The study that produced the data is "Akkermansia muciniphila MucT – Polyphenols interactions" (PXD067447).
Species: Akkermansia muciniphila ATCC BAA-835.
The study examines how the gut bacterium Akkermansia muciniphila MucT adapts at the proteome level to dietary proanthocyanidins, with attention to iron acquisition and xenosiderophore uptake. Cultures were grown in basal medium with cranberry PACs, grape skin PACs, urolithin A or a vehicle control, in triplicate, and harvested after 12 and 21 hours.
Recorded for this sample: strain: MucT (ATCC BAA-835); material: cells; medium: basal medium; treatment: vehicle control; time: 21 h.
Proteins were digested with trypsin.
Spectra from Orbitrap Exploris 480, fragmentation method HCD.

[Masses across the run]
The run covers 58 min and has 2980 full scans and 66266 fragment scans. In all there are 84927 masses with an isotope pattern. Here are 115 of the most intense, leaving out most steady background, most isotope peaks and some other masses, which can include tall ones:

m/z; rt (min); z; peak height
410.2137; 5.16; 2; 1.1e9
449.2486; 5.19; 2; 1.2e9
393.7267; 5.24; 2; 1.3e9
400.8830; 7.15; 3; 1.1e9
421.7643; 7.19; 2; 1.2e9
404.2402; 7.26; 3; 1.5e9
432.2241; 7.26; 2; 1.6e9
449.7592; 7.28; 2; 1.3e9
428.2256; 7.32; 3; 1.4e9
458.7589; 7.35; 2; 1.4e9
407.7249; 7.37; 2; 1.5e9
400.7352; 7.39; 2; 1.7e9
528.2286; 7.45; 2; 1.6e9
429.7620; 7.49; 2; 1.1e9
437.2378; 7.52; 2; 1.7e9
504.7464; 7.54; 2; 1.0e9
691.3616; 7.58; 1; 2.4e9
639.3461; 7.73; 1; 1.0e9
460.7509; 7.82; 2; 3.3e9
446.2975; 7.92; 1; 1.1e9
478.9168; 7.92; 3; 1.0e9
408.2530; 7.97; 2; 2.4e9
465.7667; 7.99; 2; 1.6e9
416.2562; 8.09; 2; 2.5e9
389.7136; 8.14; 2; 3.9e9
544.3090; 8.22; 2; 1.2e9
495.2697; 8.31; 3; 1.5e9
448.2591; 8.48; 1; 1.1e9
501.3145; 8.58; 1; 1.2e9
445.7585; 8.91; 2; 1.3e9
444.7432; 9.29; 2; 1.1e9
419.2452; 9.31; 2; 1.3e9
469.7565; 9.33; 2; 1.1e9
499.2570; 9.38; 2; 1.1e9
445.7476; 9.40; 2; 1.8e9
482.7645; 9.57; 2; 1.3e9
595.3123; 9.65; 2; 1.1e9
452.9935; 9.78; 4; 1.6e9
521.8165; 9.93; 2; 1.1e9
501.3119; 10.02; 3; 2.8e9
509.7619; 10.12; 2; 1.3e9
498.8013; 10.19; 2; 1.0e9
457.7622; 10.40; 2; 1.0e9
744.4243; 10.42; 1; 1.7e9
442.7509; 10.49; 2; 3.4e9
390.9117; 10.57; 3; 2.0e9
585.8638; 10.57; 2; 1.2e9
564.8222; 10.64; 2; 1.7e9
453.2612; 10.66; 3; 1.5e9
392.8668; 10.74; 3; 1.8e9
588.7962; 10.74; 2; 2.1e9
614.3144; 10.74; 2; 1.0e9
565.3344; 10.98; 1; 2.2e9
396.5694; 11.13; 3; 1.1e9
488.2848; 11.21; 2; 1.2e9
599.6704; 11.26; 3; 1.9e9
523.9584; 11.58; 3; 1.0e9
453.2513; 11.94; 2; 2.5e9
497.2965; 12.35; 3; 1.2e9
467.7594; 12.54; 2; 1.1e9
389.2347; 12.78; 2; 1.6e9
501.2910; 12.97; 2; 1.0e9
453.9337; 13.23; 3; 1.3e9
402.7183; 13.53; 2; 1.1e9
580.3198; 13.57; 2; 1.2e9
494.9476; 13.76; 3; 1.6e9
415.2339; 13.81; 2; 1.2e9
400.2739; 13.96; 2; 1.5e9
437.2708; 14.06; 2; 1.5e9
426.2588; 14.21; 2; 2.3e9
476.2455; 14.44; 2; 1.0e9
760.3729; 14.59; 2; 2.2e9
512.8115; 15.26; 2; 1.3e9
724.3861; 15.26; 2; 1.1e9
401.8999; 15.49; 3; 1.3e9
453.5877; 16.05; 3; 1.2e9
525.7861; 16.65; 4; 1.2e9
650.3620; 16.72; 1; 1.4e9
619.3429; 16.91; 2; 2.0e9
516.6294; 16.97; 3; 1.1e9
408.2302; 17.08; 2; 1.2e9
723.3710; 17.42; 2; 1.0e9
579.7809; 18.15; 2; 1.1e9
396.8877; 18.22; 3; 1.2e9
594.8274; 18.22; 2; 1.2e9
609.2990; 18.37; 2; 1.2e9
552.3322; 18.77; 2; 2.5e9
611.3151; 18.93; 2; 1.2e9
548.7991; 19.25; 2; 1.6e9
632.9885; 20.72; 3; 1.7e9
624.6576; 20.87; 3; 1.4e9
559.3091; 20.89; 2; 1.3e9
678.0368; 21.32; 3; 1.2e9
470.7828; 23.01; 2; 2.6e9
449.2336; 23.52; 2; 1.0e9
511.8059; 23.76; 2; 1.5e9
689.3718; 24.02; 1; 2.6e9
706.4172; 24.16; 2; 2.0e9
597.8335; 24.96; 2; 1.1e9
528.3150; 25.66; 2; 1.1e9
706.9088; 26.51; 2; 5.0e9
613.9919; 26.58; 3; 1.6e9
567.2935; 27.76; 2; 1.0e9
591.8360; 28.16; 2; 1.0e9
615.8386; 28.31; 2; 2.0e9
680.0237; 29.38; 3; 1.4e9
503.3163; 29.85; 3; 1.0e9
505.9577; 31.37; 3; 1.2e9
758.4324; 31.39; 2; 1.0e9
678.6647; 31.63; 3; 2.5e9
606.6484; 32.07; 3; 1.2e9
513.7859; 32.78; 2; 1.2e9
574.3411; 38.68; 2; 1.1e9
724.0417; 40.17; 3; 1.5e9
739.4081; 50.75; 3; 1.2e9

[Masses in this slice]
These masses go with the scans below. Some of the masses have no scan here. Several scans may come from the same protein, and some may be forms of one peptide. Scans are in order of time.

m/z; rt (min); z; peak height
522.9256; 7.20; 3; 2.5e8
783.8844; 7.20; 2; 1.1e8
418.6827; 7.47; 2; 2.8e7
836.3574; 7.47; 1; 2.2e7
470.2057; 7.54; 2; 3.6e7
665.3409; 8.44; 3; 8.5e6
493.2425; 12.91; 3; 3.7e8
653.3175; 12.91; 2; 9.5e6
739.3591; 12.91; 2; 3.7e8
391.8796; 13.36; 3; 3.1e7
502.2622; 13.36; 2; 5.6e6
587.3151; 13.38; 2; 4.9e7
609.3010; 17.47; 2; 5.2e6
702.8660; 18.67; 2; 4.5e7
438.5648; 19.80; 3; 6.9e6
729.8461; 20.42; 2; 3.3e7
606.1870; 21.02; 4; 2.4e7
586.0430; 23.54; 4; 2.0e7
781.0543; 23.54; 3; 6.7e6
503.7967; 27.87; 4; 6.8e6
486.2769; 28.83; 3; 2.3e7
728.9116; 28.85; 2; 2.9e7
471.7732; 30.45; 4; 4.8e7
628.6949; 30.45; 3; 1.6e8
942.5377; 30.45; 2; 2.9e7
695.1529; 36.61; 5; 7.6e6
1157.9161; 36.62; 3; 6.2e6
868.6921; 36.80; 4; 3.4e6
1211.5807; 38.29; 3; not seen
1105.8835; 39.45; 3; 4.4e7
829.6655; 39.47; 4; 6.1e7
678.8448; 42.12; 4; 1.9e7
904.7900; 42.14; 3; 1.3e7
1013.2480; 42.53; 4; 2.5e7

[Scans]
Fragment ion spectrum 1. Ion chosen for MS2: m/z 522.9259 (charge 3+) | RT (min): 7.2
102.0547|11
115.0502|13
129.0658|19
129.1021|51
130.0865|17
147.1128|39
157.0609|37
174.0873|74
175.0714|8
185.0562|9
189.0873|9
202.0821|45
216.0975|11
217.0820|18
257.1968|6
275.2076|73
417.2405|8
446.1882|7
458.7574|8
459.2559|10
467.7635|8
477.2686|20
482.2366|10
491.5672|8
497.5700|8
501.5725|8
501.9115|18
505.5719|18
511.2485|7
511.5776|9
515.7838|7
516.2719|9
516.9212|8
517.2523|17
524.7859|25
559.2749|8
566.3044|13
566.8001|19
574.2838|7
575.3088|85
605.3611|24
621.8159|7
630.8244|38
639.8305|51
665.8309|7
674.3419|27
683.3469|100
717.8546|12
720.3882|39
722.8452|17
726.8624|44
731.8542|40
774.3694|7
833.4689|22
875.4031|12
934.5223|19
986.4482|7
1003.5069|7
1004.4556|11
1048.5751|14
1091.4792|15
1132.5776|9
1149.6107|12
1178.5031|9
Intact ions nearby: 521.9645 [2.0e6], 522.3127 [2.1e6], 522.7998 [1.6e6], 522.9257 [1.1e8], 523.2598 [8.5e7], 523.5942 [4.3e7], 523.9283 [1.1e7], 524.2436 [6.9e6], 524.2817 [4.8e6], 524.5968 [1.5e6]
Best match: NSSETNTLDKSDKK
Est. probability: 0.99
Alternatives: n/a
From: Tetratricopeptide repeat protein (Amuc_1443, B2UKZ2)
Fragment matches:
imm(E) 102.0547
y1-H2O 129.1021
y1-NH3 130.0865
y1 147.1128
int(SS-H2O) 157.0609
a2 174.0873
int(SS) 175.0714
b2-NH3 185.0562
int(SE-CO) 189.0873
b2 202.0821
int(TN) 216.0975
int(SE) 217.0820
y2-H2O 257.1968
y2 275.2076
y7++ 417.2405
int(ETNT) 446.1882
y8-H2O++ 458.7574
y4-H2O 459.2559
y8++ 467.7635
y4 477.2686
y9-H2O++ 515.7838
y9-NH3++ 516.2719
precursor-H2O+++ 516.9212
precursor-NH3+++ 517.2523
y9++ 524.7859
y10-H2O++ 566.3044
y10-NH3++ 566.8001
y10++ 575.3088
y5 605.3611
y11-H2O++ 630.8244
y11++ 639.8305
y12-H2O++ 674.3419
y12++ 683.3469
y13-H2O++ 717.8546
y6 720.3882
y13++ 726.8624
y7 833.4689
y8 934.5223
y10-NH3 1132.5776
y10 1149.6107

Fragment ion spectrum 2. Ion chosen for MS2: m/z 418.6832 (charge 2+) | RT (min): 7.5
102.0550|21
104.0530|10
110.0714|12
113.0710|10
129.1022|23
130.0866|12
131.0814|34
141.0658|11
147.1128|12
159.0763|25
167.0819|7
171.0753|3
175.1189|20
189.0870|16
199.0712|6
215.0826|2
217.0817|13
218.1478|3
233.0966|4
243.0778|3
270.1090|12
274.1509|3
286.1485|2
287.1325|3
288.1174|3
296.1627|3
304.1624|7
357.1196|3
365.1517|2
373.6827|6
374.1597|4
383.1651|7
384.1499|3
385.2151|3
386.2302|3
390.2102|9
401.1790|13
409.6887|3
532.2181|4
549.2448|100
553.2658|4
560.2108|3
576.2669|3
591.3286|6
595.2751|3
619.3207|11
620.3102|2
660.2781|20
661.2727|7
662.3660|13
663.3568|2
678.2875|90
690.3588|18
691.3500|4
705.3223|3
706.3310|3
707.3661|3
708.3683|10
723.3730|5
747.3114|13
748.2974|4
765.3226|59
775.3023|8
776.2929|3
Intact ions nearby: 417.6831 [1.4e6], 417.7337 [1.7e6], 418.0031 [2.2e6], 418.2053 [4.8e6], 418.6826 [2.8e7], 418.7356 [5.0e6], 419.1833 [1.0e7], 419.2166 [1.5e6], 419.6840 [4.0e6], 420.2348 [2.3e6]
Best match: ASEMNER
Est. probability: 0.99
Alternatives: n/a
From: Tetratricopeptide repeat protein (Amuc_1443, B2UKZ2)
Fragment matches:
imm(E) 102.0550
imm(M) 104.0530
a2 131.0814
b2-H2O 141.0658
b2 159.0763
y1 175.1189
int(SE-CO) 189.0870
int(SE-H2O) 199.0712
int(SE) 217.0817
b3-H2O 270.1090
y2-H2O 286.1485
y2-NH3 287.1325
b3 288.1174
y2 304.1624
y6-H2O++ 374.1597
y6++ 383.1651
y3-NH3 401.1790
y4-NH3 532.2181
y4 549.2448
y5-H2O 660.2781
y5 678.2875
y6-H2O 747.3114
y6-NH3 748.2974
y6 765.3226

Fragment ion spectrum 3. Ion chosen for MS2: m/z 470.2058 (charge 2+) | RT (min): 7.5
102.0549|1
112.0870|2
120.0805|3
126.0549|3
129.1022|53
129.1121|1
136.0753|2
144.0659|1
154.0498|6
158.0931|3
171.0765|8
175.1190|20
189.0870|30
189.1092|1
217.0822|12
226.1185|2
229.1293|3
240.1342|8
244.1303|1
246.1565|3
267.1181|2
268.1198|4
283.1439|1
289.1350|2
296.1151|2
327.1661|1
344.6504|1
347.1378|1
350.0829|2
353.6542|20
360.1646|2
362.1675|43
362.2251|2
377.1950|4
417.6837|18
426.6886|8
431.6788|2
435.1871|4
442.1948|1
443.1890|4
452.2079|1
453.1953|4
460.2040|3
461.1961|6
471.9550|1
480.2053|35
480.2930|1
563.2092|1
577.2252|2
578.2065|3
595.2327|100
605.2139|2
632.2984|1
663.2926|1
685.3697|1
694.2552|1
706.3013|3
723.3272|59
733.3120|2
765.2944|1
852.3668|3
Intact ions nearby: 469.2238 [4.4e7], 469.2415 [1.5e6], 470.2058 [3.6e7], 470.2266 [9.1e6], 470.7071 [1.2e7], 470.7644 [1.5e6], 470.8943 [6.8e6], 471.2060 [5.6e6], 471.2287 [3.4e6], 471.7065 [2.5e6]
Best match: SEKDCMAR
Est. probability: 0.99
Alternatives: n/a
From: Tetratricopeptide repeat protein (Amuc_1443, B2UKZ2)
Fragment matches:
imm(E) 102.0549
imm(R-NH3) 112.0870
imm(R) 129.1121
y1-NH3 158.0931
y1 175.1190
a2 189.0870
b2 217.0822
y2-NH3 229.1293
int(KD) 244.1303
y2 246.1565
b3-H2O 327.1661
int(KDC) 347.1378
int(DCM) 350.0829
y6-NH3++ 353.6542
y6++ 362.1675
y3 377.1950
y7-H2O++ 417.6837
y7++ 426.6886
b4-H2O 442.1948
b4 460.2040
precursor-H2O++ 461.1961
y4 480.2053
b5 563.2092
y5-H2O 577.2252
y5-NH3 578.2065
y5 595.2327
b6 694.2552
y6-NH3 706.3013
y6 723.3272
b7 765.2944
y7 852.3668

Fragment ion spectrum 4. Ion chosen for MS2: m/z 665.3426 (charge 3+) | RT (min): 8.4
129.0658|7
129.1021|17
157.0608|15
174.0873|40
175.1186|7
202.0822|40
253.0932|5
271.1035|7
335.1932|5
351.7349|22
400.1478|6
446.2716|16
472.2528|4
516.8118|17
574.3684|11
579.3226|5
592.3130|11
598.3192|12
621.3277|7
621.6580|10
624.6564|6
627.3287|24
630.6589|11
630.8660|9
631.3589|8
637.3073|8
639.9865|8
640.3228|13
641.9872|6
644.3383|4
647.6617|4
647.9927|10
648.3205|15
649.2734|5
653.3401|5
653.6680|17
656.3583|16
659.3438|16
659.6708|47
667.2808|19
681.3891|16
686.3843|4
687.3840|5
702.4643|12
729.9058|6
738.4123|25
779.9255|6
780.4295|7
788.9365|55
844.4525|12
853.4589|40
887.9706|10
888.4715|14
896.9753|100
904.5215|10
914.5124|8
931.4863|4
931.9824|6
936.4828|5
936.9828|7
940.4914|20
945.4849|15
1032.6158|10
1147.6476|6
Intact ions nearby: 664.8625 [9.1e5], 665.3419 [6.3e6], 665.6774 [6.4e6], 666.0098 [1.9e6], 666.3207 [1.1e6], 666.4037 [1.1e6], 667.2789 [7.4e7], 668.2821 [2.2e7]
Against scan 1, the neutral mass is about 427.25 Da heavier. The peaks in common include scan 1's b2. Moved by the same mass: that scan's y1 to 574.3684 (y5 here), y2 to 702.4643 (y6 here), y4 to 904.5215 (y8 here), y5 to 1032.6158 (y9 here), y6 to 1147.6476 (y10 here).
Best match: NSSETNTLDKSDKKGLTR
Est. probability: 0.99
Alternatives: n/a
From: Tetratricopeptide repeat protein (Amuc_1443, B2UKZ2)
Fragment matches:
a2 174.0873
y1 175.1186
b2 202.0822
b3-H2O 271.1035
y6++ 351.7349
b4-H2O 400.1478
y4 446.2716
y9++ 516.8118
y5 574.3684
y16+++ 598.3192
y17+++ 627.3287
y11++ 630.8660
precursor-H2O+++ 659.3438
precursor-NH3+++ 659.6708
y12++ 681.3891
y6 702.4643
y13-NH3++ 729.9058
y13++ 738.4123
y14-H2O++ 779.9255
y14-NH3++ 780.4295
y14++ 788.9365
y15-H2O++ 844.4525
y15++ 853.4589
y16-H2O++ 887.9706
y16-H2O++ isotope 888.4715
y16++ 896.9753
y8 904.5215
y17-H2O++ 931.4863
y17-NH3++ 931.9824
y17++ 940.4914
y9 1032.6158
y10 1147.6476

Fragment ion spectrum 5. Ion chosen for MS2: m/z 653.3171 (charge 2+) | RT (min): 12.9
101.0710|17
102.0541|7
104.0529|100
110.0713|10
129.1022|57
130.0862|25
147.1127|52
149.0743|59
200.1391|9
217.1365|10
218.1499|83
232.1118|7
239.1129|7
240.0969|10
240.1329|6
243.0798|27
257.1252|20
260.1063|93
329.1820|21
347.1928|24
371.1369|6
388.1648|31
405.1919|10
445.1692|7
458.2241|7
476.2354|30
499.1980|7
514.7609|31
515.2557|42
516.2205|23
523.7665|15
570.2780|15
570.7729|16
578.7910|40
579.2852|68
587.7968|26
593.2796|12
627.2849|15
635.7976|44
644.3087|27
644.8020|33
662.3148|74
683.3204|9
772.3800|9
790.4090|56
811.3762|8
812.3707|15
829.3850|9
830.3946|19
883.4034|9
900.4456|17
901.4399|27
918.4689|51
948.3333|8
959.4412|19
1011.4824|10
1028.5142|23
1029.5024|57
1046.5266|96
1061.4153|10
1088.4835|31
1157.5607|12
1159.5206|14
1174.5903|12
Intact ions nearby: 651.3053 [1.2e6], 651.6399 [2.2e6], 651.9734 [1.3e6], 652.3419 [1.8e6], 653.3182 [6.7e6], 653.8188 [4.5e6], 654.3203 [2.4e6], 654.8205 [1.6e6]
Best match: MQQQKWEEAK
Est. probability: 0.99
Alternatives: n/a
From: Tetratricopeptide repeat protein (Amuc_1443, B2UKZ2)
Fragment matches:
imm(Q) 101.0710
imm(E) 102.0541
imm(M) 104.0529
y1-H2O 129.1022
y1-NH3 130.0862
y1 147.1127
y2-H2O 200.1391
y2 218.1499
a2 232.1118
b2-NH3 243.0798
int(QQ) 257.1252
b2 260.1063
y3-H2O 329.1820
y3 347.1928
b3-NH3 371.1369
b3 388.1648
int(WEE) 445.1692
y4-H2O 458.2241
y4 476.2354
b4-NH3 499.1980
y8-H2O++ 514.7609
y8-NH3++ 515.2557
b4 516.2205
y8++ 523.7665
y9-H2O++ 578.7910
y9-NH3++ 579.2852
y9++ 587.7968
precursor-NH3++ 644.8020
y5 662.3148
y6 790.4090
b6 830.3946
y7-NH3 901.4399
y7 918.4689
b7 959.4412
y8-H2O 1028.5142
y8-NH3 1029.5024
y8 1046.5266
b8 1088.4835
y9-NH3 1157.5607
b9 1159.5206
y9 1174.5903

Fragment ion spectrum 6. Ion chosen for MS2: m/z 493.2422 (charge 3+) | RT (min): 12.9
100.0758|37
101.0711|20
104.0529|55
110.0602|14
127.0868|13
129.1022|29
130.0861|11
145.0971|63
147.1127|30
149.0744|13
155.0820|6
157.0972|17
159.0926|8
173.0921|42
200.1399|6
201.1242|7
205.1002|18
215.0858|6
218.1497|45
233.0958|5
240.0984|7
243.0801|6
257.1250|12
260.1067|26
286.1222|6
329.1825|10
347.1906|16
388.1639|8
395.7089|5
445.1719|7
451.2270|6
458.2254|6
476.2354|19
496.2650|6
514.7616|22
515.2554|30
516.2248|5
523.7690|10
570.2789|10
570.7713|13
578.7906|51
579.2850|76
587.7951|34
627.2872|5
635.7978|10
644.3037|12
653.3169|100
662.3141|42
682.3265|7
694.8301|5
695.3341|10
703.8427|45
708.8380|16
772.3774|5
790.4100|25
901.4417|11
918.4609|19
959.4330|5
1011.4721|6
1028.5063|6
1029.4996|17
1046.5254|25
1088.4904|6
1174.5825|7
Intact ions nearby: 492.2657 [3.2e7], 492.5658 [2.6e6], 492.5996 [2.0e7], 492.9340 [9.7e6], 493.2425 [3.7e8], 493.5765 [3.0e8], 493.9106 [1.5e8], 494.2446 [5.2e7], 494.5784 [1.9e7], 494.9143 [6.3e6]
Against scan 5, this peptide measures about 172.09 Da heavier. The two peak together, so the shorter may have broken off the longer in the ion source. Recurring here: scan 5's y4, y5, y6, y7, y8, y8++, y9 and y9++.
Best match: ATMQQQKWEEAK
Est. probability: 0.99
Alternatives: n/a
From: Tetratricopeptide repeat protein (Amuc_1443, B2UKZ2)
Fragment matches:
imm(Q) 101.0711
imm(M) 104.0529
y1-H2O 129.1022
y1-NH3 130.0861
a2 145.0971
y1 147.1127
b2-H2O 155.0820
imm(W) 159.0926
b2 173.0921
y2-H2O 200.1399
y2-NH3 201.1242
int(TM-CO) 205.1002
int(TM-H2O) 215.0858
y2 218.1497
int(TM) 233.0958
int(QQ) 257.1250
int(MQ) 260.1067
b3-H2O 286.1222
y3-H2O 329.1825
y3 347.1906
int(MQQ) 388.1639
y6++ 395.7089
int(WEE) 445.1719
y7-NH3++ 451.2270
y4-H2O 458.2254
y4 476.2354
y8-H2O++ 514.7616
y8-NH3++ 515.2554
int(MQQQ) 516.2248
y8++ 523.7690
y9-H2O++ 578.7906
y9-NH3++ 579.2850
y9++ 587.7951
y5-H2O 644.3037
y10++ 653.3169
y5 662.3141
y11-H2O++ 694.8301
y11++ 703.8427
y6 790.4100
y7-NH3 901.4417
y7 918.4609
y8-H2O 1028.5063
y8-NH3 1029.4996
y8 1046.5254
y9 1174.5825

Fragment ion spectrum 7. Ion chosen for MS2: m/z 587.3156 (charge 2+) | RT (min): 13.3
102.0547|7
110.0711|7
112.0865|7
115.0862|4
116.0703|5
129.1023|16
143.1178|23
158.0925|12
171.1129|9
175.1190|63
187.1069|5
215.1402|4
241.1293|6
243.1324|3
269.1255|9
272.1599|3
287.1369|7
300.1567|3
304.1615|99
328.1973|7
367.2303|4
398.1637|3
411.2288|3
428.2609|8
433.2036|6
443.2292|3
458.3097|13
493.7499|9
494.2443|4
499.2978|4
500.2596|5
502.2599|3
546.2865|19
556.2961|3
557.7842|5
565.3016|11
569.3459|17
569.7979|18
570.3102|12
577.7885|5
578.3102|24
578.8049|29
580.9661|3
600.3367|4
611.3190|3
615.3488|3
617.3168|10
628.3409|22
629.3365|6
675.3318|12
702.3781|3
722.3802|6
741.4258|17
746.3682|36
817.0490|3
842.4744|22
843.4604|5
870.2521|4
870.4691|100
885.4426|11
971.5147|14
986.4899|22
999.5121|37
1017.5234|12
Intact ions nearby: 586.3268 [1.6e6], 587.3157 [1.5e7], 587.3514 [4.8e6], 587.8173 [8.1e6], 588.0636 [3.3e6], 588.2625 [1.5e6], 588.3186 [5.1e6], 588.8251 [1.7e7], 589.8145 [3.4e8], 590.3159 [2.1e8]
Best match: GLTRAELEER
Est. probability: 0.99
Alternatives: n/a
From: Tetratricopeptide repeat protein (Amuc_1443, B2UKZ2)
Fragment matches:
imm(E) 102.0547
imm(R-NH3) 112.0865
a2 143.1178
y1-NH3 158.0925
b2 171.1129
y1 175.1190
int(LT) 215.1402
int(EL) 243.1324
b3 272.1599
y2-NH3 287.1369
y2 304.1615
b4 428.2609
y3 433.2036
y7-NH3++ 443.2292
y8-NH3++ 493.7499
b5 499.2978
b9++ 500.2596
y8++ 502.2599
y4 546.2865
precursor-H2O++ 578.3102
precursor-NH3++ 578.8049
b6-NH3 611.3190
b6 628.3409
y5 675.3318
b7 741.4258
y6 746.3682
a8 842.4744
b8 870.4691
y7-NH3 885.4426
a9 971.5147
y8-NH3 986.4899
b9 999.5121

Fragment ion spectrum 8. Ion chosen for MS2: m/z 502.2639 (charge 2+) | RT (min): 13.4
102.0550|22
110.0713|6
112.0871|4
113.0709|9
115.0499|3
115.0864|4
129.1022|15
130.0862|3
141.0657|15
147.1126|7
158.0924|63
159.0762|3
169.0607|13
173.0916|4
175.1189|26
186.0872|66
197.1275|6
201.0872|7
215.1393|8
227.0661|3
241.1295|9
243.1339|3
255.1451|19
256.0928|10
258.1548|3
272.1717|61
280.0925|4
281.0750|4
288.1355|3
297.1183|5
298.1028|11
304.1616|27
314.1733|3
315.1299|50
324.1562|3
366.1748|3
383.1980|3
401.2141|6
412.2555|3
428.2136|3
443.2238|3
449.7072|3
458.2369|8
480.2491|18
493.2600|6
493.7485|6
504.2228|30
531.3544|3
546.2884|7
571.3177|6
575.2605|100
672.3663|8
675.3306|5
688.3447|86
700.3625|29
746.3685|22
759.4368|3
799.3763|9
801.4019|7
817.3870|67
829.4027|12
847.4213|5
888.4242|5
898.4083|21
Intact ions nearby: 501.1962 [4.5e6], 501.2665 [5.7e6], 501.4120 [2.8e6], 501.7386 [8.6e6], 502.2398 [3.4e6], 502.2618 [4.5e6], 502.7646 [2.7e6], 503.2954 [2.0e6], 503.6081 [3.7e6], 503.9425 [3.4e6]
Relative to scan 7, the neutral mass is about 170.10 Da lighter. The two peak together, so the shorter may have broken off the longer in the ion source. Recurring here: that scan's y1, y2, y4, y5 and y6. Moved by the same mass: scan 7's b4 to 258.1548 (b2 here), b6 to 458.2369 (b4 here), b7 to 571.3177 (b5 here), b8 to 700.3625 (b6 here), b9 to 829.4027 (b7 here).
Best match: TRAELEER
Est. probability: 0.99
Alternatives: n/a
From: Tetratricopeptide repeat protein (Amuc_1443, B2UKZ2)
Fragment matches:
imm(E) 102.0550
imm(R-NH3) 112.0871
y1-NH3 158.0924
y1 175.1189
b2-NH3 241.1295
b2 258.1548
y2 304.1616
int(AEL) 314.1733
y7-NH3++ 443.2238
b4 458.2369
precursor-H2O++ 493.2600
precursor-NH3++ 493.7485
y4 546.2884
b5 571.3177
a6 672.3663
y5 675.3306
b6 700.3625
y6 746.3685
b7 829.4027

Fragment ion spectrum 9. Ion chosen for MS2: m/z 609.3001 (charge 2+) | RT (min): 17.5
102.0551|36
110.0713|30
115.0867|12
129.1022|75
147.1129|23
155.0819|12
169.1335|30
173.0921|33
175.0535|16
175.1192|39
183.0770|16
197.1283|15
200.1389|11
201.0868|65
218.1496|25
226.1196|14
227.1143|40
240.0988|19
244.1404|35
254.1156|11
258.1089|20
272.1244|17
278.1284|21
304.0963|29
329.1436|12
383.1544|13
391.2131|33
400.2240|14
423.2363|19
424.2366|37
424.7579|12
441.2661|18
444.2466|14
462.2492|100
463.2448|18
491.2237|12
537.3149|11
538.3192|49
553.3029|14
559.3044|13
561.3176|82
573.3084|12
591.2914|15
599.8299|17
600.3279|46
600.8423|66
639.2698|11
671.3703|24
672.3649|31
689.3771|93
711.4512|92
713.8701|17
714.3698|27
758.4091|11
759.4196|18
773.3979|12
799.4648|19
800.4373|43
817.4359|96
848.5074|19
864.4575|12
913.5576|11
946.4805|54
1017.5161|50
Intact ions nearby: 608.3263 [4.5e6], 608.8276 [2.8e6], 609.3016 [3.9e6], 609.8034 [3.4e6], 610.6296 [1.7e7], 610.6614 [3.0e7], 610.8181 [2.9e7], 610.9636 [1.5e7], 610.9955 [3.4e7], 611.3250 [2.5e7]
Best match: EAAEQQVALCR
Est. probability: 0.99
Alternatives: n/a
From: Tetratricopeptide repeat protein (Amuc_1443, B2UKZ2)
Fragment matches:
a1 102.0551
a2 173.0921
y1 175.1192
b2-H2O 183.0770
b2 201.0868
int(EQ-H2O) 240.0988
b3-H2O 254.1156
int(EQ) 258.1089
b3 272.1244
y2 278.1284
int(AEQ) 329.1436
b4-H2O 383.1544
y3 391.2131
y4 462.2492
y5 561.3176
b6-H2O 639.2698
y6 689.3771
y7 817.4359
y8 946.4805
y9 1017.5161
Looks chimeric with: ACEIKLNPEAK (2+), giving y1 147.1129, b2 175.0535, y2 218.1496, b3 304.0963, y4 444.2466, y6 671.3703, y7 799.4648

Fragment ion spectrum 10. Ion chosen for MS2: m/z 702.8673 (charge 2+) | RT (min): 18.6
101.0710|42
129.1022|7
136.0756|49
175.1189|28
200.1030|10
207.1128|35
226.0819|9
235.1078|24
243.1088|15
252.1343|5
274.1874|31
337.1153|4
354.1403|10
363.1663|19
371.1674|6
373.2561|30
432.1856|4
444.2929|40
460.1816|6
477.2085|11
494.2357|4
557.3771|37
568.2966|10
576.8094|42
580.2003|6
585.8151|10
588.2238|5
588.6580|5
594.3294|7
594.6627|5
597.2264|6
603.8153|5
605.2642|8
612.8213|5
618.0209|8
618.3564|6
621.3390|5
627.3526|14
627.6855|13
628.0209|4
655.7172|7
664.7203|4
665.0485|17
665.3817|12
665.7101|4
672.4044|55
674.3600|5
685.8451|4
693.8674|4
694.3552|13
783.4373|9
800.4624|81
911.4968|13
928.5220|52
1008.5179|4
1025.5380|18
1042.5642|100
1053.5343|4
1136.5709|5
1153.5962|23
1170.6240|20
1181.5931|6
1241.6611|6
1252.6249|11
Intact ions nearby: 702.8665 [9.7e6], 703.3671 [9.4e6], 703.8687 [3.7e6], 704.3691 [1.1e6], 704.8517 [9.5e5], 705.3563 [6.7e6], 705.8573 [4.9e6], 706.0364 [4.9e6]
Best match: YAQNQQDLAVVR
Est. probability: 0.99
Alternatives: n/a
From: Tetratricopeptide repeat protein (Amuc_1443, B2UKZ2)
Fragment matches:
imm(Q) 101.0710
imm(Y) 136.0756
y1 175.1189
int(AQ) 200.1030
a2 207.1128
b2 235.1078
int(QN) 243.1088
y2 274.1874
b3 363.1663
int(QNQ) 371.1674
y3 373.2561
y4 444.2929
b4-NH3 460.1816
b4 477.2085
y5 557.3771
y10-H2O++ 576.8094
y10++ 585.8151
b5 605.2642
y11-NH3++ 612.8213
y11++ 621.3390
y6 672.4044
precursor-NH3++ 694.3552
y7-NH3 783.4373
y7 800.4624
y8-NH3 911.4968
y8 928.5220
y9-NH3 1025.5380
y9 1042.5642
y10-NH3 1153.5962
y10 1170.6240
y11 1241.6611

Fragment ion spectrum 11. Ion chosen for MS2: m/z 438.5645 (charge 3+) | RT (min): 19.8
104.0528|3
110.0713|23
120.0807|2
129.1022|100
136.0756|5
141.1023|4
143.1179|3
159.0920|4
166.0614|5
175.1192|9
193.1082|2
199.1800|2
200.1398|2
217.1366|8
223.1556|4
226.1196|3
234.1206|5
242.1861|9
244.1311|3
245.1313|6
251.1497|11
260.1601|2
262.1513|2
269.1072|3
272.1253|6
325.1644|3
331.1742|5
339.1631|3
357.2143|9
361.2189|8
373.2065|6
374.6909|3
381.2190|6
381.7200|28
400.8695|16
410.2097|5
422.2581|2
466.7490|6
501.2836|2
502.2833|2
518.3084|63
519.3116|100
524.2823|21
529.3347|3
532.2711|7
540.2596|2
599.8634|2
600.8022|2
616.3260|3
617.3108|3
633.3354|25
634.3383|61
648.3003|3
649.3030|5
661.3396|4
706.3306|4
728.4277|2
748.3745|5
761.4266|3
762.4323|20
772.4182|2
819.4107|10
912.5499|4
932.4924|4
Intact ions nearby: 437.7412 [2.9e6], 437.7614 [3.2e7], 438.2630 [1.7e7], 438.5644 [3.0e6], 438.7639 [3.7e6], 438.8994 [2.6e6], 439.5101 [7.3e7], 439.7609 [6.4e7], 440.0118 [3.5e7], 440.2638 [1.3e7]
Best match: LHMLASHYVSR
Est. probability: 0.99
Alternatives: n/a
From: Tetratricopeptide repeat protein (Amuc_1443, B2UKZ2)
Fragment matches:
imm(M) 104.0528
imm(H) 110.0713
imm(Y) 136.0756
y1 175.1192
a2 223.1556
b2 251.1497
y2 262.1513
y5++ 331.1742
y3 361.2189
y6++ 374.6909
y10+++ 400.8695
y7++ 410.2097
y8++ 466.7490
y4 524.2823
y9++ 532.2711
y10++ 600.8022
y5 661.3396
y6 748.3745
y7 819.4107
y8 932.4924

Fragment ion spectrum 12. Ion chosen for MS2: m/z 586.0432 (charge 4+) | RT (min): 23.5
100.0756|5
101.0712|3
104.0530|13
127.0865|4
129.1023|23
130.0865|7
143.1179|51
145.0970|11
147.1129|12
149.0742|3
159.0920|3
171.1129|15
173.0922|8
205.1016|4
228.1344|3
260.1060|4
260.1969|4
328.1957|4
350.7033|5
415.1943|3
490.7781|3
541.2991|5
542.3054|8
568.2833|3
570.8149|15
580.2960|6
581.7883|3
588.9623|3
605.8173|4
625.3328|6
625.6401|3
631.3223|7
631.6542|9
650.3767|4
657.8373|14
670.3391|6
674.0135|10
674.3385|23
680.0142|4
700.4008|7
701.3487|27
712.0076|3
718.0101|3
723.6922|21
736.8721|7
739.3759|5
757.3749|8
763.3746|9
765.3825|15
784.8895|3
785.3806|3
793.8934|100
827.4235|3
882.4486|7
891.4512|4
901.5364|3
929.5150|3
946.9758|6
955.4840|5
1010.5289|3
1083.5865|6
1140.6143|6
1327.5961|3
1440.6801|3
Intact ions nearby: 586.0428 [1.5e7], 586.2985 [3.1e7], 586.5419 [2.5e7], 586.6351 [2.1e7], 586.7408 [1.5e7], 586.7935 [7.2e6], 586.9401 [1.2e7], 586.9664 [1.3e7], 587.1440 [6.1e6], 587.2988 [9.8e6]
Against scan 6, the neutral mass is about 863.44 Da heavier. Recurring here: scan 6's b2 and y1. Shifted by that mass, divided by the ion's charge: scan 6's y6++ to 827.4235 (y13++ here), y8++ to 955.4840 (y15++ here).
Best match: ATMQQQKWEEAKSFRDVMK
Est. probability: 0.99
Alternatives: n/a
From: Tetratricopeptide repeat protein (Amuc_1443, B2UKZ2)
Fragment matches:
imm(Q) 101.0712
imm(M) 104.0530
y1-H2O 129.1023
y1-NH3 130.0865
a2 145.0970
y1 147.1129
imm(W) 159.0920
b2 173.0922
y9++ 541.2991
y18++++ 568.2833
precursor-NH3++++ 581.7883
y10++ 605.8173
y5-NH3 631.3223
y11++ 670.3391
y16+++ 680.0142
y17+++ 723.6922
y18+++ 757.3749
y12++ 763.3746
y13++ 827.4235
y7 882.4486
y14++ 891.4512
y15-NH3++ 946.9758
y15++ 955.4840

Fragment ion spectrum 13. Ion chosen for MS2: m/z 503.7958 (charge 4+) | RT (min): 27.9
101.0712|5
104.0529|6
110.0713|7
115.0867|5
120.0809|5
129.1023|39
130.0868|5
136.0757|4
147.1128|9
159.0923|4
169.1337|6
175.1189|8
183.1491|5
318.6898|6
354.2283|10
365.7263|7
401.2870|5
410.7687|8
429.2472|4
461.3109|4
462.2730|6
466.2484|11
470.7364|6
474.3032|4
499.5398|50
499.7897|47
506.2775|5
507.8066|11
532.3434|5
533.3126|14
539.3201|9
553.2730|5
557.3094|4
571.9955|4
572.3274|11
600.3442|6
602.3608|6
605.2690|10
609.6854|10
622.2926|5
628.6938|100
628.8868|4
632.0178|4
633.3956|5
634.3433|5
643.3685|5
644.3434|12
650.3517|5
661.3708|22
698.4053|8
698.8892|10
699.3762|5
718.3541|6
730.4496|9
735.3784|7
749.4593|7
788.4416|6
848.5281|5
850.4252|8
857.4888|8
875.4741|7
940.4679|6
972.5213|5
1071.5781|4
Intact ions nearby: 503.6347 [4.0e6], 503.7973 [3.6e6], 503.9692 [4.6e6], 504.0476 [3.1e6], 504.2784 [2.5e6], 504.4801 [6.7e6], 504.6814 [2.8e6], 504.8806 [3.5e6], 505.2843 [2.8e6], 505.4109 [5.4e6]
Best match: KGLTRAELEERLGLLSAR
Est. probability: 0.90
Alternatives: n/a
From: Tetratricopeptide repeat protein (Amuc_1443, B2UKZ2)
Fragment matches:
y1 175.1189
y4-NH3 429.2472
precursor-NH3++++ 499.5398
b9++ 499.7897
y9++ 507.8066
y15+++ 571.9955
y10++ 572.3274
y16+++ 609.6854
y17+++ 628.6938
b12++ 698.8892
y15++ 857.4888
Looks chimeric with: QAHIGDIITCHIRESIPTASVKK (5+), giving y1 147.1128, y4 461.3109, y5 532.3434, b6 622.2926, y6 633.3956, y7 730.4496, b7 735.3784

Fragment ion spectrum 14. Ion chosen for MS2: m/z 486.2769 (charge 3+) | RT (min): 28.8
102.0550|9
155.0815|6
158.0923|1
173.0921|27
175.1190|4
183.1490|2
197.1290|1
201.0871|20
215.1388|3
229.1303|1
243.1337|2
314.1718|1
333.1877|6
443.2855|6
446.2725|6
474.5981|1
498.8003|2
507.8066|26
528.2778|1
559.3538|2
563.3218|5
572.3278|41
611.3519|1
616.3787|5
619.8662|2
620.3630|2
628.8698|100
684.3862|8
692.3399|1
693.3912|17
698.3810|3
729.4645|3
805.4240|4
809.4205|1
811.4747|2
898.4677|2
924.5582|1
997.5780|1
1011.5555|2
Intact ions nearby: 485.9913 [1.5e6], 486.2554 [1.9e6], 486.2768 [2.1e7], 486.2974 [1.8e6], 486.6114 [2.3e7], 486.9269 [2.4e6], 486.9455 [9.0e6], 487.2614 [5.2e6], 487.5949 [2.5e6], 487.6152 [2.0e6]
Compared with scan 13, the neutral mass is about 555.35 Da lighter. The peaks in common include scan 13's y1, y9++ and y10++.
Best match: AELEERLGLLSAR
Est. probability: 0.99
Alternatives: n/a
From: Tetratricopeptide repeat protein (Amuc_1443, B2UKZ2)
Fragment matches:
imm(E) 102.0550
y1-NH3 158.0923
a2 173.0921
y1 175.1190
b2 201.0871
int(EL-CO) 215.1388
y2-NH3 229.1303
int(EL) 243.1337
b3 314.1718
y3 333.1877
y8++ 443.2855
y4 446.2725
y9-H2O++ 498.8003
y9++ 507.8066
int(LEER) 528.2778
y5 559.3538
y10-H2O++ 563.3218
y10++ 572.3278
y6 616.3787
y11-H2O++ 619.8662
y11-NH3++ 620.3630
y11++ 628.8698
y12-H2O++ 684.3862
y12++ 693.3912
y7 729.4645
b8 898.4677
y9-NH3 997.5780
b9 1011.5555

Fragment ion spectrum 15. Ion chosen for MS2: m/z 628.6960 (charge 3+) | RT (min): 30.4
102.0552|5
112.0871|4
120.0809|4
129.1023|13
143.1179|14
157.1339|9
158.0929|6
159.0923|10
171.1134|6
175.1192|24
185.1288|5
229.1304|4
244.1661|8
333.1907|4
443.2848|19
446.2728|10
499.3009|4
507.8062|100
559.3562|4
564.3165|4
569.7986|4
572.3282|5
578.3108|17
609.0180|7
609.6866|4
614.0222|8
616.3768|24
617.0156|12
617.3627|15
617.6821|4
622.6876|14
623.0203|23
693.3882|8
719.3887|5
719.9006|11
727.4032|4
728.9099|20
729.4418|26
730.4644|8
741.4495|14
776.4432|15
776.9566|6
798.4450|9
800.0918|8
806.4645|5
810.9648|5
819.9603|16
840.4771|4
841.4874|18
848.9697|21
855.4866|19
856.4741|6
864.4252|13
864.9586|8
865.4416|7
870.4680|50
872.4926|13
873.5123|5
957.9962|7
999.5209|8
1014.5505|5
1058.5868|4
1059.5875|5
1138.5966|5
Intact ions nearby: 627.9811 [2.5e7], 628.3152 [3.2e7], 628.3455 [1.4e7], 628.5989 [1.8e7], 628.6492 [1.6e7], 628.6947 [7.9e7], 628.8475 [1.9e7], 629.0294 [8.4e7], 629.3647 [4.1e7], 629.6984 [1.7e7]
Compared with scan 13, the neutral mass is about 128.09 Da lighter. Recurring here: that scan's y1, y9++, y10++ and y16+++.
Best match: GLTRAELEERLGLLSAR
Est. probability: 0.99
Alternatives: n/a
From: Tetratricopeptide repeat protein (Amuc_1443, B2UKZ2)
Fragment matches:
imm(E) 102.0552
imm(R-NH3) 112.0871
a2 143.1179
y1-NH3 158.0929
b2 171.1134
y1 175.1192
y2-NH3 229.1304
a3 244.1661
y3 333.1907
y8++ 443.2848
y4 446.2728
b5 499.3009
y9++ 507.8062
y5 559.3562
b10-NH3++ 569.7986
y10++ 572.3282
b10++ 578.3108
y16+++ 609.6866
y6 616.3768
precursor-H2O+++ 622.6876
precursor-NH3+++ 623.0203
y12++ 693.3882
b13++ 719.9006
y13++ 728.9099
b14++ 776.4432
y14-NH3++ 798.4450
b15-H2O++ 810.9648
b15++ 819.9603
y15-NH3++ 848.9697
b16++ 855.4866
b8 870.4680
b9 999.5209
b10-NH3 1138.5966

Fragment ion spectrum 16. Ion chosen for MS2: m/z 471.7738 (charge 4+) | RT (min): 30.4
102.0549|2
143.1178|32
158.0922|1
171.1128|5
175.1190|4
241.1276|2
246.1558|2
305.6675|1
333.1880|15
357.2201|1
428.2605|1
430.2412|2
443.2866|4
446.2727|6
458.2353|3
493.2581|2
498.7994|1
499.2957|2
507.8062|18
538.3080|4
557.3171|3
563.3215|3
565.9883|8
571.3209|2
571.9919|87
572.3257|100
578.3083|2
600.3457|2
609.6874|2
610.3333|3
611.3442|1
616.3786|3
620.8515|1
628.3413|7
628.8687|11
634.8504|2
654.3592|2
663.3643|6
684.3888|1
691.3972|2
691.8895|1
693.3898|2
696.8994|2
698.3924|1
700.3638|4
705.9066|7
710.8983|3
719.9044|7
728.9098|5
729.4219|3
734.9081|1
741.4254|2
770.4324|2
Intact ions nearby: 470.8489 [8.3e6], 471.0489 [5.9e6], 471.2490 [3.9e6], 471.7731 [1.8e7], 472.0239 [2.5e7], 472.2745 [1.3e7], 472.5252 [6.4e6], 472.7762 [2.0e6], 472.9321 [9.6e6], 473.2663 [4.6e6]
Same neutral mass as scan 15, in a different charge state and at about the same time. Recurring here: that scan's y4, y6, y8++, y9++, y10++, y12++, y13++ and y16+++.
Best match: GLTRAELEERLGLLSAR
Est. probability: 0.99
Alternatives: n/a
From: Tetratricopeptide repeat protein (Amuc_1443, B2UKZ2)
Fragment matches:
imm(E) 102.0549
a2 143.1178
y1-NH3 158.0922
b2 171.1128
y1 175.1190
y2 246.1558
b6-H2O++ 305.6675
y3 333.1880
b4 428.2605
y8++ 443.2866
y4 446.2727
int(TRAE) 458.2353
y9-H2O++ 498.7994
b5 499.2957
y9++ 507.8062
y14+++ 538.3080
y10-H2O++ 563.3215
y15+++ 571.9919
y10++ 572.3257
b10++ 578.3083
a6 600.3457
y16+++ 609.6874
b6-H2O 610.3333
y6 616.3786
b6 628.3413
y11++ 628.8687
b11++ 634.8504
b12-H2O++ 654.3592
b12++ 663.3643
y12-H2O++ 684.3888
y12++ 693.3898
b13-H2O++ 710.8983
b13++ 719.9044
y13++ 728.9098
b7 741.4254

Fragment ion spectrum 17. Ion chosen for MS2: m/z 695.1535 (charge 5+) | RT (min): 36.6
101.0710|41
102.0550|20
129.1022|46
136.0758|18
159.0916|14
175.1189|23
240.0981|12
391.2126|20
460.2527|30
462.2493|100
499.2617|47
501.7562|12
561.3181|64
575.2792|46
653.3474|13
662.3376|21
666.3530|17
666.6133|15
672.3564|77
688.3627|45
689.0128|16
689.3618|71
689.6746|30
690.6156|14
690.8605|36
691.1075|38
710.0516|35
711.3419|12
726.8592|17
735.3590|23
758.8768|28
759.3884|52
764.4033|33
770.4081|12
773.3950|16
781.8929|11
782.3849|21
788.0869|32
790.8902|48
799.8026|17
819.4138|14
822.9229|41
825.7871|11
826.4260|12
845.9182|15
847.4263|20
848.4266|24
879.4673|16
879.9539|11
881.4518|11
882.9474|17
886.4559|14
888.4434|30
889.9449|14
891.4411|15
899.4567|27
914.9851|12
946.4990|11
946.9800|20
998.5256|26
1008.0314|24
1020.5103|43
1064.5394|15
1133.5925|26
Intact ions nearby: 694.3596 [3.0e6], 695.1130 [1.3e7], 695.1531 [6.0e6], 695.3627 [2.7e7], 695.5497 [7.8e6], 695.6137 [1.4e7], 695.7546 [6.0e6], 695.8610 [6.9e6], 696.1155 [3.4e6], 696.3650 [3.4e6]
Compared with scan 9, this peptide measures about 2254.15 Da heavier. The peaks in common include that scan's y1, y3, y4 and y5.
Best match: RAAAEPDNKELQEQLAQFSKEAAEQQVALCR
Est. probability: 0.90
Alternatives: n/a
From: Tetratricopeptide repeat protein (Amuc_1443, B2UKZ2)
Fragment matches:
imm(Q) 101.0710
imm(E) 102.0550
y1 175.1189
y3 391.2126
y4 462.2493
b5 499.2617
y5 561.3181
b12++ 662.3376
y6-NH3 672.3564
b7 711.3419
b13++ 726.8592
b14++ 790.8902
y15-NH3++ 845.9182
b15++ 847.4263
b16++ 882.9474
y16++ 889.9449
b17++ 946.9800
b18++ 1020.5103
Looks chimeric with: DYQRTALTAIKEGKWQEALDAVDR (4+), giving y4 460.2527, y5 575.2792, y6 688.3627, b7 848.4266, y8 888.4434, b10 1133.5925

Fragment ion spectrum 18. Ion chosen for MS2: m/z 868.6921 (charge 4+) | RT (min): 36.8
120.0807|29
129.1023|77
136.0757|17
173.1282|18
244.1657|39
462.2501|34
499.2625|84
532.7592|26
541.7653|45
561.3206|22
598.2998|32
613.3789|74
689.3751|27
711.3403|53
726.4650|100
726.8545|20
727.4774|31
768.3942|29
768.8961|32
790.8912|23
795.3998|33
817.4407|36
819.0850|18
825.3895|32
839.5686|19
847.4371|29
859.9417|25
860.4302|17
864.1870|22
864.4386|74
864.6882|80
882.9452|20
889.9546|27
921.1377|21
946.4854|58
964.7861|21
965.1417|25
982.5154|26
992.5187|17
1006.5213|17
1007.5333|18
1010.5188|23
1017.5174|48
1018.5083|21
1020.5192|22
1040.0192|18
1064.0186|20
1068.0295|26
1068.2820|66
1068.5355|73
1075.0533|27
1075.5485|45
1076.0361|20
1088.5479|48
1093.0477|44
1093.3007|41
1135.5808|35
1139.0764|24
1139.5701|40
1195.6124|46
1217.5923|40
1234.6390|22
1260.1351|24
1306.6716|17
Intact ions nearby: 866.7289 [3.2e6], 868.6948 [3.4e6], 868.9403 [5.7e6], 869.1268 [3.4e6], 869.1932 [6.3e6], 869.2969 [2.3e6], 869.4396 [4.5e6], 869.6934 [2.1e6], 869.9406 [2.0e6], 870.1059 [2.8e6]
Same neutral mass as scan 17, in a different charge state and at about the same time. Shared peaks include that scan's b13++, b14++, b15++, b16++, b18++, y4, y5 and y16++.
Best match: RAAAEPDNKELQEQLAQFSKEAAEQQVALCR
Est. probability: 0.99
Alternatives: n/a
From: Tetratricopeptide repeat protein (Amuc_1443, B2UKZ2)
Fragment matches:
imm(F) 120.0807
y4 462.2501
b5 499.2625
b10-H2O++ 532.7592
b10++ 541.7653
y5 561.3206
b11++ 598.2998
y6 689.3751
b7 711.3403
b13++ 726.8545
b14++ 790.8912
b21+++ 795.3998
y7 817.4407
b22+++ 819.0850
b8 825.3895
b15++ 847.4371
precursor-H2O++++ 864.1870
precursor-NH3++++ 864.4386
precursor-NH3++++ isotope 864.6882
b16++ 882.9452
y16++ 889.9546
y24+++ 921.1377
y8 946.4854
y18++ 1010.5188
y9 1017.5174
b18++ 1020.5192
b19++ 1064.0186
y19++ 1075.0533
y19++ isotope 1075.5485
y10 1088.5479
y20++ 1139.0764
y20++ isotope 1139.5701
b11 1195.6124
y11 1217.5923
y22++ 1260.1351

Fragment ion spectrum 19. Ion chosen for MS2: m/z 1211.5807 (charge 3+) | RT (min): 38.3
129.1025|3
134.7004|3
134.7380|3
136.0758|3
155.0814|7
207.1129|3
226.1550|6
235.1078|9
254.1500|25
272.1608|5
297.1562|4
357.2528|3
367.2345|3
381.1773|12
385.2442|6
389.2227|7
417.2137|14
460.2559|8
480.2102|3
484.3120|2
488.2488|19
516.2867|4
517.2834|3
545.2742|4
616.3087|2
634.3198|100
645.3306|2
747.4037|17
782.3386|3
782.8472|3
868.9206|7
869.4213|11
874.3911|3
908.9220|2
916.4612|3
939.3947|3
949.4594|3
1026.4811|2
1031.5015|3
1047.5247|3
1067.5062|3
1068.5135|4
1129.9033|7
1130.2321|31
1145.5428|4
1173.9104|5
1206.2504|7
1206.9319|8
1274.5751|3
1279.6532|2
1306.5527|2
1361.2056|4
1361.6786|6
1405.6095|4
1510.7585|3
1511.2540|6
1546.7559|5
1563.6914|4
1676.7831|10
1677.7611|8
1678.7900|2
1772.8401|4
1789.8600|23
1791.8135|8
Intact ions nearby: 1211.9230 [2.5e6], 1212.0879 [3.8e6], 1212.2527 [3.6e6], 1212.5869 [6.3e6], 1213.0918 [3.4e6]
Best match: DMPAQAAEVYHDLVKLDPTDSVAVKSEKDCMAR
Est. probability: 0.60
Alternatives: another sequence or form (0.40)
From: Tetratricopeptide repeat protein (Amuc_1443, B2UKZ2), if the peptide is right
Fragment matches:
imm(Y) 136.0758
y4 480.2102
y16++ 868.9206
y16++ isotope 869.4213
y8 939.3947
y9 1067.5062
y9 isotope 1068.5135
b28-H2O++ 1510.7585
b28-NH3++ 1511.2540
Looks chimeric with: GTLLMENDSDETKEILPGVYAGA (2+), giving b3 272.1608, y4 381.1773, b4 385.2442, b5 516.2867, y7 634.3198, b6 645.3306, y8 747.4037, b12 1306.5527, b14 1563.6914, b16 1789.8600

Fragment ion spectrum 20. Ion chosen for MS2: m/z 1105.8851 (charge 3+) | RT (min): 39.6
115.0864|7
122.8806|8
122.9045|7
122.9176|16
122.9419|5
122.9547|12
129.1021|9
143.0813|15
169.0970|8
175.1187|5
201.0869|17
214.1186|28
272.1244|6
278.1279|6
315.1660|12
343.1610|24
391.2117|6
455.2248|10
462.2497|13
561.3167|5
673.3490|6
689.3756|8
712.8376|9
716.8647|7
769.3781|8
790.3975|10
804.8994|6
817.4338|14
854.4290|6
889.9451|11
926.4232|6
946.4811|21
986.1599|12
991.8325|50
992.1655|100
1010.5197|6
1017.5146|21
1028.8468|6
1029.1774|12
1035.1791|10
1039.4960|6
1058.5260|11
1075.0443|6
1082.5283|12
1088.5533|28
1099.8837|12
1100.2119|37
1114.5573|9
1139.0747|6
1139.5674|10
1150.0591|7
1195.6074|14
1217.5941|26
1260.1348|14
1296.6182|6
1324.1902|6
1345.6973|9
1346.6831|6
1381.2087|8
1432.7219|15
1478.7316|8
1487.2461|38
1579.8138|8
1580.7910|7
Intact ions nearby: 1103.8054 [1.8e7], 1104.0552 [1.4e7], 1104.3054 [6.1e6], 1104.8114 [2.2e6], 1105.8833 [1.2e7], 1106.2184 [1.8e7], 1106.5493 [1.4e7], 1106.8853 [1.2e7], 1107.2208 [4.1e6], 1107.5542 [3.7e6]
Against scan 17, the neutral mass is about 156.10 Da lighter. Shared peaks include scan 17's y1, y3, y4, y5 and y16++. Shifted by that mass, divided by the ion's charge: that scan's b5 to 343.1610 (b4 here), b14++ to 712.8376 (b13++ here), b15++ to 769.3781 (b14++ here), b16++ to 804.8994 (b15++ here).
Best match: AAAEPDNKELQEQLAQFSKEAAEQQVALCR
Est. probability: 0.99
Alternatives: n/a
From: Tetratricopeptide repeat protein (Amuc_1443, B2UKZ2)
Fragment matches:
a2 115.0864
b2 143.0813
y1 175.1187
int(AE) 201.0869
b3 214.1186
int(AAE) 272.1244
y2 278.1279
a4 315.1660
b4 343.1610
y3 391.2117
int(PDNK) 455.2248
y4 462.2497
y5 561.3167
y12++ 673.3490
y6 689.3756
b13++ 712.8376
y13++ 716.8647
b14++ 769.3781
y14++ 790.3975
b15++ 804.8994
y7 817.4338
y15++ 854.4290
y16++ 889.9451
b9 926.4232
y8 946.4811
y18++ 1010.5197
y9 1017.5146
b10 1039.4960
y28+++ 1058.5260
y19++ 1075.0443
y10 1088.5533
precursor-H2O+++ 1099.8837
precursor-NH3+++ 1100.2119
b20++ 1114.5573
y20++ 1139.0747
y20++ isotope 1139.5674
b21++ 1150.0591
y21++ 1195.6074
y11 1217.5941
y22++ 1260.1348
b12 1296.6182
y23++ 1324.1902
y12 1345.6973
y24++ 1381.2087
y13 1432.7219
y26-NH3++ 1478.7316
y26++ 1487.2461

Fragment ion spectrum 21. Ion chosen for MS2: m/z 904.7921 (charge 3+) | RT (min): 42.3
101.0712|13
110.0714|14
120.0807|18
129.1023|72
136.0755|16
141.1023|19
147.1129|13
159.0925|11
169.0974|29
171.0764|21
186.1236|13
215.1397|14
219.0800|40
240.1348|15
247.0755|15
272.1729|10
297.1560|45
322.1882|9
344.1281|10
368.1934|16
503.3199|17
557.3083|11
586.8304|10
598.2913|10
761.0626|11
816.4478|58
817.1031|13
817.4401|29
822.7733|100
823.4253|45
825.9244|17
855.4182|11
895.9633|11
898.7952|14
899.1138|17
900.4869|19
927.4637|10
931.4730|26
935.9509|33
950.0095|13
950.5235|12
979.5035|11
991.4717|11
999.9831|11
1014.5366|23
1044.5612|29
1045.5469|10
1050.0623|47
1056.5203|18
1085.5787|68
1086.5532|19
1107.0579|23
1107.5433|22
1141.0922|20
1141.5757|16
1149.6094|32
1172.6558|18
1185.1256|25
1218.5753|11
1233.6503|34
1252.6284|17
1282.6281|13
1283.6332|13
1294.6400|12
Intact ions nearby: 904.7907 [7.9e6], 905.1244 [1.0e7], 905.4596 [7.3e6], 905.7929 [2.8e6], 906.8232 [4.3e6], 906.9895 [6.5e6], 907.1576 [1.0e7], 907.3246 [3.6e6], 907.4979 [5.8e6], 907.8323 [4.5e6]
Best match: DMPAQAAEVYHDLVKLDPTDSVAVK
Est. probability: 0.99
Alternatives: n/a
From: Tetratricopeptide repeat protein (Amuc_1443, B2UKZ2)
Fragment matches:
imm(Q) 101.0712
imm(H) 110.0714
y1-H2O 129.1023
imm(Y) 136.0755
int(PA-CO) 141.1023
y1 147.1129
int(PA) 169.0974
a2 219.0800
b2 247.0755
int(PAQ) 297.1560
b3 344.1281
int(PAQA) 368.1934
y5 503.3199
y11++ 586.8304
y8 816.4478
y23+++ 822.7733
precursor-H2O+++ 898.7952
precursor-NH3+++ 899.1138
y16++ 900.4869
y9 931.4730
y17++ 950.0095
y18++ 1014.5366
y10 1044.5612
y19++ 1050.0623
y20++ 1085.5787
y21-NH3++ 1141.0922
y21++ 1149.6094
y11 1172.6558
y22++ 1185.1256
y23++ 1233.6503
b24++ 1283.6332

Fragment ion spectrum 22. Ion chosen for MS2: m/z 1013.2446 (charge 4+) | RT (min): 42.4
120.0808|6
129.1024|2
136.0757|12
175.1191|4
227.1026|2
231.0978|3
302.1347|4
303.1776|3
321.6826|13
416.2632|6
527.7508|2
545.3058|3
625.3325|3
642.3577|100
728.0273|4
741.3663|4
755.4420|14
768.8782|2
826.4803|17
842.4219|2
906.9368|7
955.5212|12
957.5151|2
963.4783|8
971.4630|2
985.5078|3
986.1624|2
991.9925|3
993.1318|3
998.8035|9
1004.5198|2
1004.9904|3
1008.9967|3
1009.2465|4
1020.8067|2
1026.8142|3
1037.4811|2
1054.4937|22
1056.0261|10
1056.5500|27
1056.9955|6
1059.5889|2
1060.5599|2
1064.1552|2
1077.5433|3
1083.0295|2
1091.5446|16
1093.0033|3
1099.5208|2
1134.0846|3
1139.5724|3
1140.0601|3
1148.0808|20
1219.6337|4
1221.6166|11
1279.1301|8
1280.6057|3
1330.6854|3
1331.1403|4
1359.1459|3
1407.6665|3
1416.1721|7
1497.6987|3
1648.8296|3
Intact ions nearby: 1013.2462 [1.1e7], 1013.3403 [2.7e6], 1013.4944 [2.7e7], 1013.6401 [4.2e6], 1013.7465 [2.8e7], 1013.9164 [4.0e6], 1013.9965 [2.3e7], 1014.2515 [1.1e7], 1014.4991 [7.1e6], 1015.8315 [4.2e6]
Best match: QRVENNPTDPQTRFELGQALFDCGNYTEAIPELQR
Est. probability: 0.95
Alternatives: n/a
From: Tetratricopeptide repeat protein (Amuc_1443, B2UKZ2)
Fragment matches:
imm(F) 120.0808
imm(Y) 136.0757
y1 175.1191
int(PE) 227.1026
int(TE) 231.0978
int(TEA) 302.1347
y2 303.1776
y5++ 321.6826
y3 416.2632
b9++ 527.7508
y4 545.3058
y5-NH3 625.3325
y5 642.3577
b19+++ 728.0273
b6 741.3663
y6 755.4420
b13++ 768.8782
y7 826.4803
b14++ 842.4219
b15++ 906.9368
y8 955.5212
b16++ 963.4783
b17++ 991.9925
b26+++ 998.8035
precursor-NH3++++ 1008.9967
precursor-NH3++++ isotope 1009.2465
b9 1054.4937
b18++ 1056.0261
b19-NH3++ 1083.0295
b19++ 1091.5446
b20-NH3++ 1139.5724
b20++ 1148.0808
y10 1219.6337
b21++ 1221.6166
b22++ 1279.1301
b24++ 1359.1459
b25++ 1416.1721
b26++ 1497.6987

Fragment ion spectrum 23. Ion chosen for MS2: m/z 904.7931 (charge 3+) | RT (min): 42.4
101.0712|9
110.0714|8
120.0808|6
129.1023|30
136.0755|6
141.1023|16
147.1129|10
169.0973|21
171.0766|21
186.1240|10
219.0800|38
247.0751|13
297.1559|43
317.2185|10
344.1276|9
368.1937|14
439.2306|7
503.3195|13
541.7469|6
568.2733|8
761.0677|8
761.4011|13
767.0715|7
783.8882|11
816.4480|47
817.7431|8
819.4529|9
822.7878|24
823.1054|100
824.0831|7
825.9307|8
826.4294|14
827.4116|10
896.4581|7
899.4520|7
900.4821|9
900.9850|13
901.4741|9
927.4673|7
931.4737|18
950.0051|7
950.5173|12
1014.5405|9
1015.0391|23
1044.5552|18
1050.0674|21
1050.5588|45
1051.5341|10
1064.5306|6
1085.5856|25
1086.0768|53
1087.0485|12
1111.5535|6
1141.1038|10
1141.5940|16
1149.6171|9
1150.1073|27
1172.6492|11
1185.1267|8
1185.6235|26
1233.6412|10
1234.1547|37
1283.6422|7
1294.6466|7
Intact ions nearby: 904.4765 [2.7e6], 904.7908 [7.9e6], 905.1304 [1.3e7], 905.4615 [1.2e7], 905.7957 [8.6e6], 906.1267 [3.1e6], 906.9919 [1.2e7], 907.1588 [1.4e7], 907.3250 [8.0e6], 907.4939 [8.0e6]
The same precursor as scan 21 and at about the same time. Shared peaks include that scan's y16++, y17++, y18++, y19++, y20++, y21++, y22++ and y23++.
Best match: DMPAQAAEVYHDLVKLDPTDSVAVK
Est. probability: 0.99
Alternatives: n/a
From: Tetratricopeptide repeat protein (Amuc_1443, B2UKZ2)
Fragment matches:
imm(Q) 101.0712
imm(H) 110.0714
y1-H2O 129.1023
imm(Y) 136.0755
y1 147.1129
a2 219.0800
b2 247.0751
int(PAQ) 297.1559
y3 317.2185
b3 344.1276
int(PAQA) 368.1937
int(PAQAA) 439.2306
y5 503.3195
int(PAQAAE) 568.2733
y8 816.4480
y16++ 900.4821
y16++ isotope 900.9850
y9 931.4737
y17++ 950.0051
y18++ 1014.5405
y10 1044.5552
y19++ 1050.0674
y20++ 1085.5856
y21-NH3++ 1141.1038
y21++ 1149.6171
y11 1172.6492
y22++ 1185.1267
y23++ 1233.6412
b24++ 1283.6422

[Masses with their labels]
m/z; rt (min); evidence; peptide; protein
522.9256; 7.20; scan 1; NSSETNTLDKSDKK; Tetratricopeptide repeat protein (B2UKZ2)
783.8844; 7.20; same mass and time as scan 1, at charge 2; NSSETNTLDKSDKK; Tetratricopeptide repeat protein (B2UKZ2)
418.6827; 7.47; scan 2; ASEMNER; Tetratricopeptide repeat protein (B2UKZ2)
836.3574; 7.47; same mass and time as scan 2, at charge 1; ASEMNER; Tetratricopeptide repeat protein (B2UKZ2)
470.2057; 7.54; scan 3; SEKDCMAR; Tetratricopeptide repeat protein (B2UKZ2)
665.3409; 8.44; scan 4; NSSETNTLDKSDKKGLTR; Tetratricopeptide repeat protein (B2UKZ2)
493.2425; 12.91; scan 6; ATMQQQKWEEAK; Tetratricopeptide repeat protein (B2UKZ2)
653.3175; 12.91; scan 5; MQQQKWEEAK; Tetratricopeptide repeat protein (B2UKZ2)
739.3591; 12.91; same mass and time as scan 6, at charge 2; ATMQQQKWEEAK; Tetratricopeptide repeat protein (B2UKZ2)
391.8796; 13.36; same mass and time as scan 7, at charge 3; GLTRAELEER; Tetratricopeptide repeat protein (B2UKZ2)
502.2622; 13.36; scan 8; TRAELEER; Tetratricopeptide repeat protein (B2UKZ2)
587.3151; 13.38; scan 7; GLTRAELEER; Tetratricopeptide repeat protein (B2UKZ2)
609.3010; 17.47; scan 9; EAAEQQVALCR; Tetratricopeptide repeat protein (B2UKZ2)
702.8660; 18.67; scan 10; YAQNQQDLAVVR; Tetratricopeptide repeat protein (B2UKZ2)
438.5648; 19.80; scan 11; LHMLASHYVSR; Tetratricopeptide repeat protein (B2UKZ2)
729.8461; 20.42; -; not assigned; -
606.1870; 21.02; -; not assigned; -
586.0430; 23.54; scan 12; ATMQQQKWEEAKSFRDVMK; Tetratricopeptide repeat protein (B2UKZ2)
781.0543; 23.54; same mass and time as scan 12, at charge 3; ATMQQQKWEEAKSFRDVMK; Tetratricopeptide repeat protein (B2UKZ2)
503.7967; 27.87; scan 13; KGLTRAELEERLGLLSAR; Tetratricopeptide repeat protein (B2UKZ2)
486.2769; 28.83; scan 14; AELEERLGLLSAR; Tetratricopeptide repeat protein (B2UKZ2)
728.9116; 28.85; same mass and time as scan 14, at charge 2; AELEERLGLLSAR; Tetratricopeptide repeat protein (B2UKZ2)
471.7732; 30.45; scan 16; GLTRAELEERLGLLSAR; Tetratricopeptide repeat protein (B2UKZ2)
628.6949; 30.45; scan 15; GLTRAELEERLGLLSAR; Tetratricopeptide repeat protein (B2UKZ2)
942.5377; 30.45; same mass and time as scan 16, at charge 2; GLTRAELEERLGLLSAR; Tetratricopeptide repeat protein (B2UKZ2)
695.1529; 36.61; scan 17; RAAAEPDNKELQEQLAQFSKEAAEQQVALCR; Tetratricopeptide repeat protein (B2UKZ2)
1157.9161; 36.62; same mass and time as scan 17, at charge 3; RAAAEPDNKELQEQLAQFSKEAAEQQVALCR; Tetratricopeptide repeat protein (B2UKZ2)
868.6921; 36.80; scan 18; RAAAEPDNKELQEQLAQFSKEAAEQQVALCR; Tetratricopeptide repeat protein (B2UKZ2)
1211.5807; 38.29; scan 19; DMPAQAAEVYHDLVKLDPTDSVAVKSEKDCMAR (uncertain); Tetratricopeptide repeat protein (B2UKZ2), if the peptide is right
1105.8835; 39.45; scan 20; AAAEPDNKELQEQLAQFSKEAAEQQVALCR; Tetratricopeptide repeat protein (B2UKZ2)
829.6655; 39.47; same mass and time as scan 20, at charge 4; AAAEPDNKELQEQLAQFSKEAAEQQVALCR; Tetratricopeptide repeat protein (B2UKZ2)
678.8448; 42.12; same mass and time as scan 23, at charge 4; DMPAQAAEVYHDLVKLDPTDSVAVK; Tetratricopeptide repeat protein (B2UKZ2)
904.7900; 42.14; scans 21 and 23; DMPAQAAEVYHDLVKLDPTDSVAVK; Tetratricopeptide repeat protein (B2UKZ2)
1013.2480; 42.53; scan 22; QRVENNPTDPQTRFELGQALFDCGNYTEAIPELQR; Tetratricopeptide repeat protein (B2UKZ2)

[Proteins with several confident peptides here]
- Scans 1, 2, 3, 4, 5, 6, 7, 8, 9, 10, 11, 12, 13, 14, 15, 16, 17, 18, 20, 21, 22 and 23: 19 peptides of Tetratricopeptide repeat protein (Amuc_1443, B2UKZ2). These scans cover residues 143-248, 284-290 and 302-367 of its 460 residues. Scan 19 may belong here too.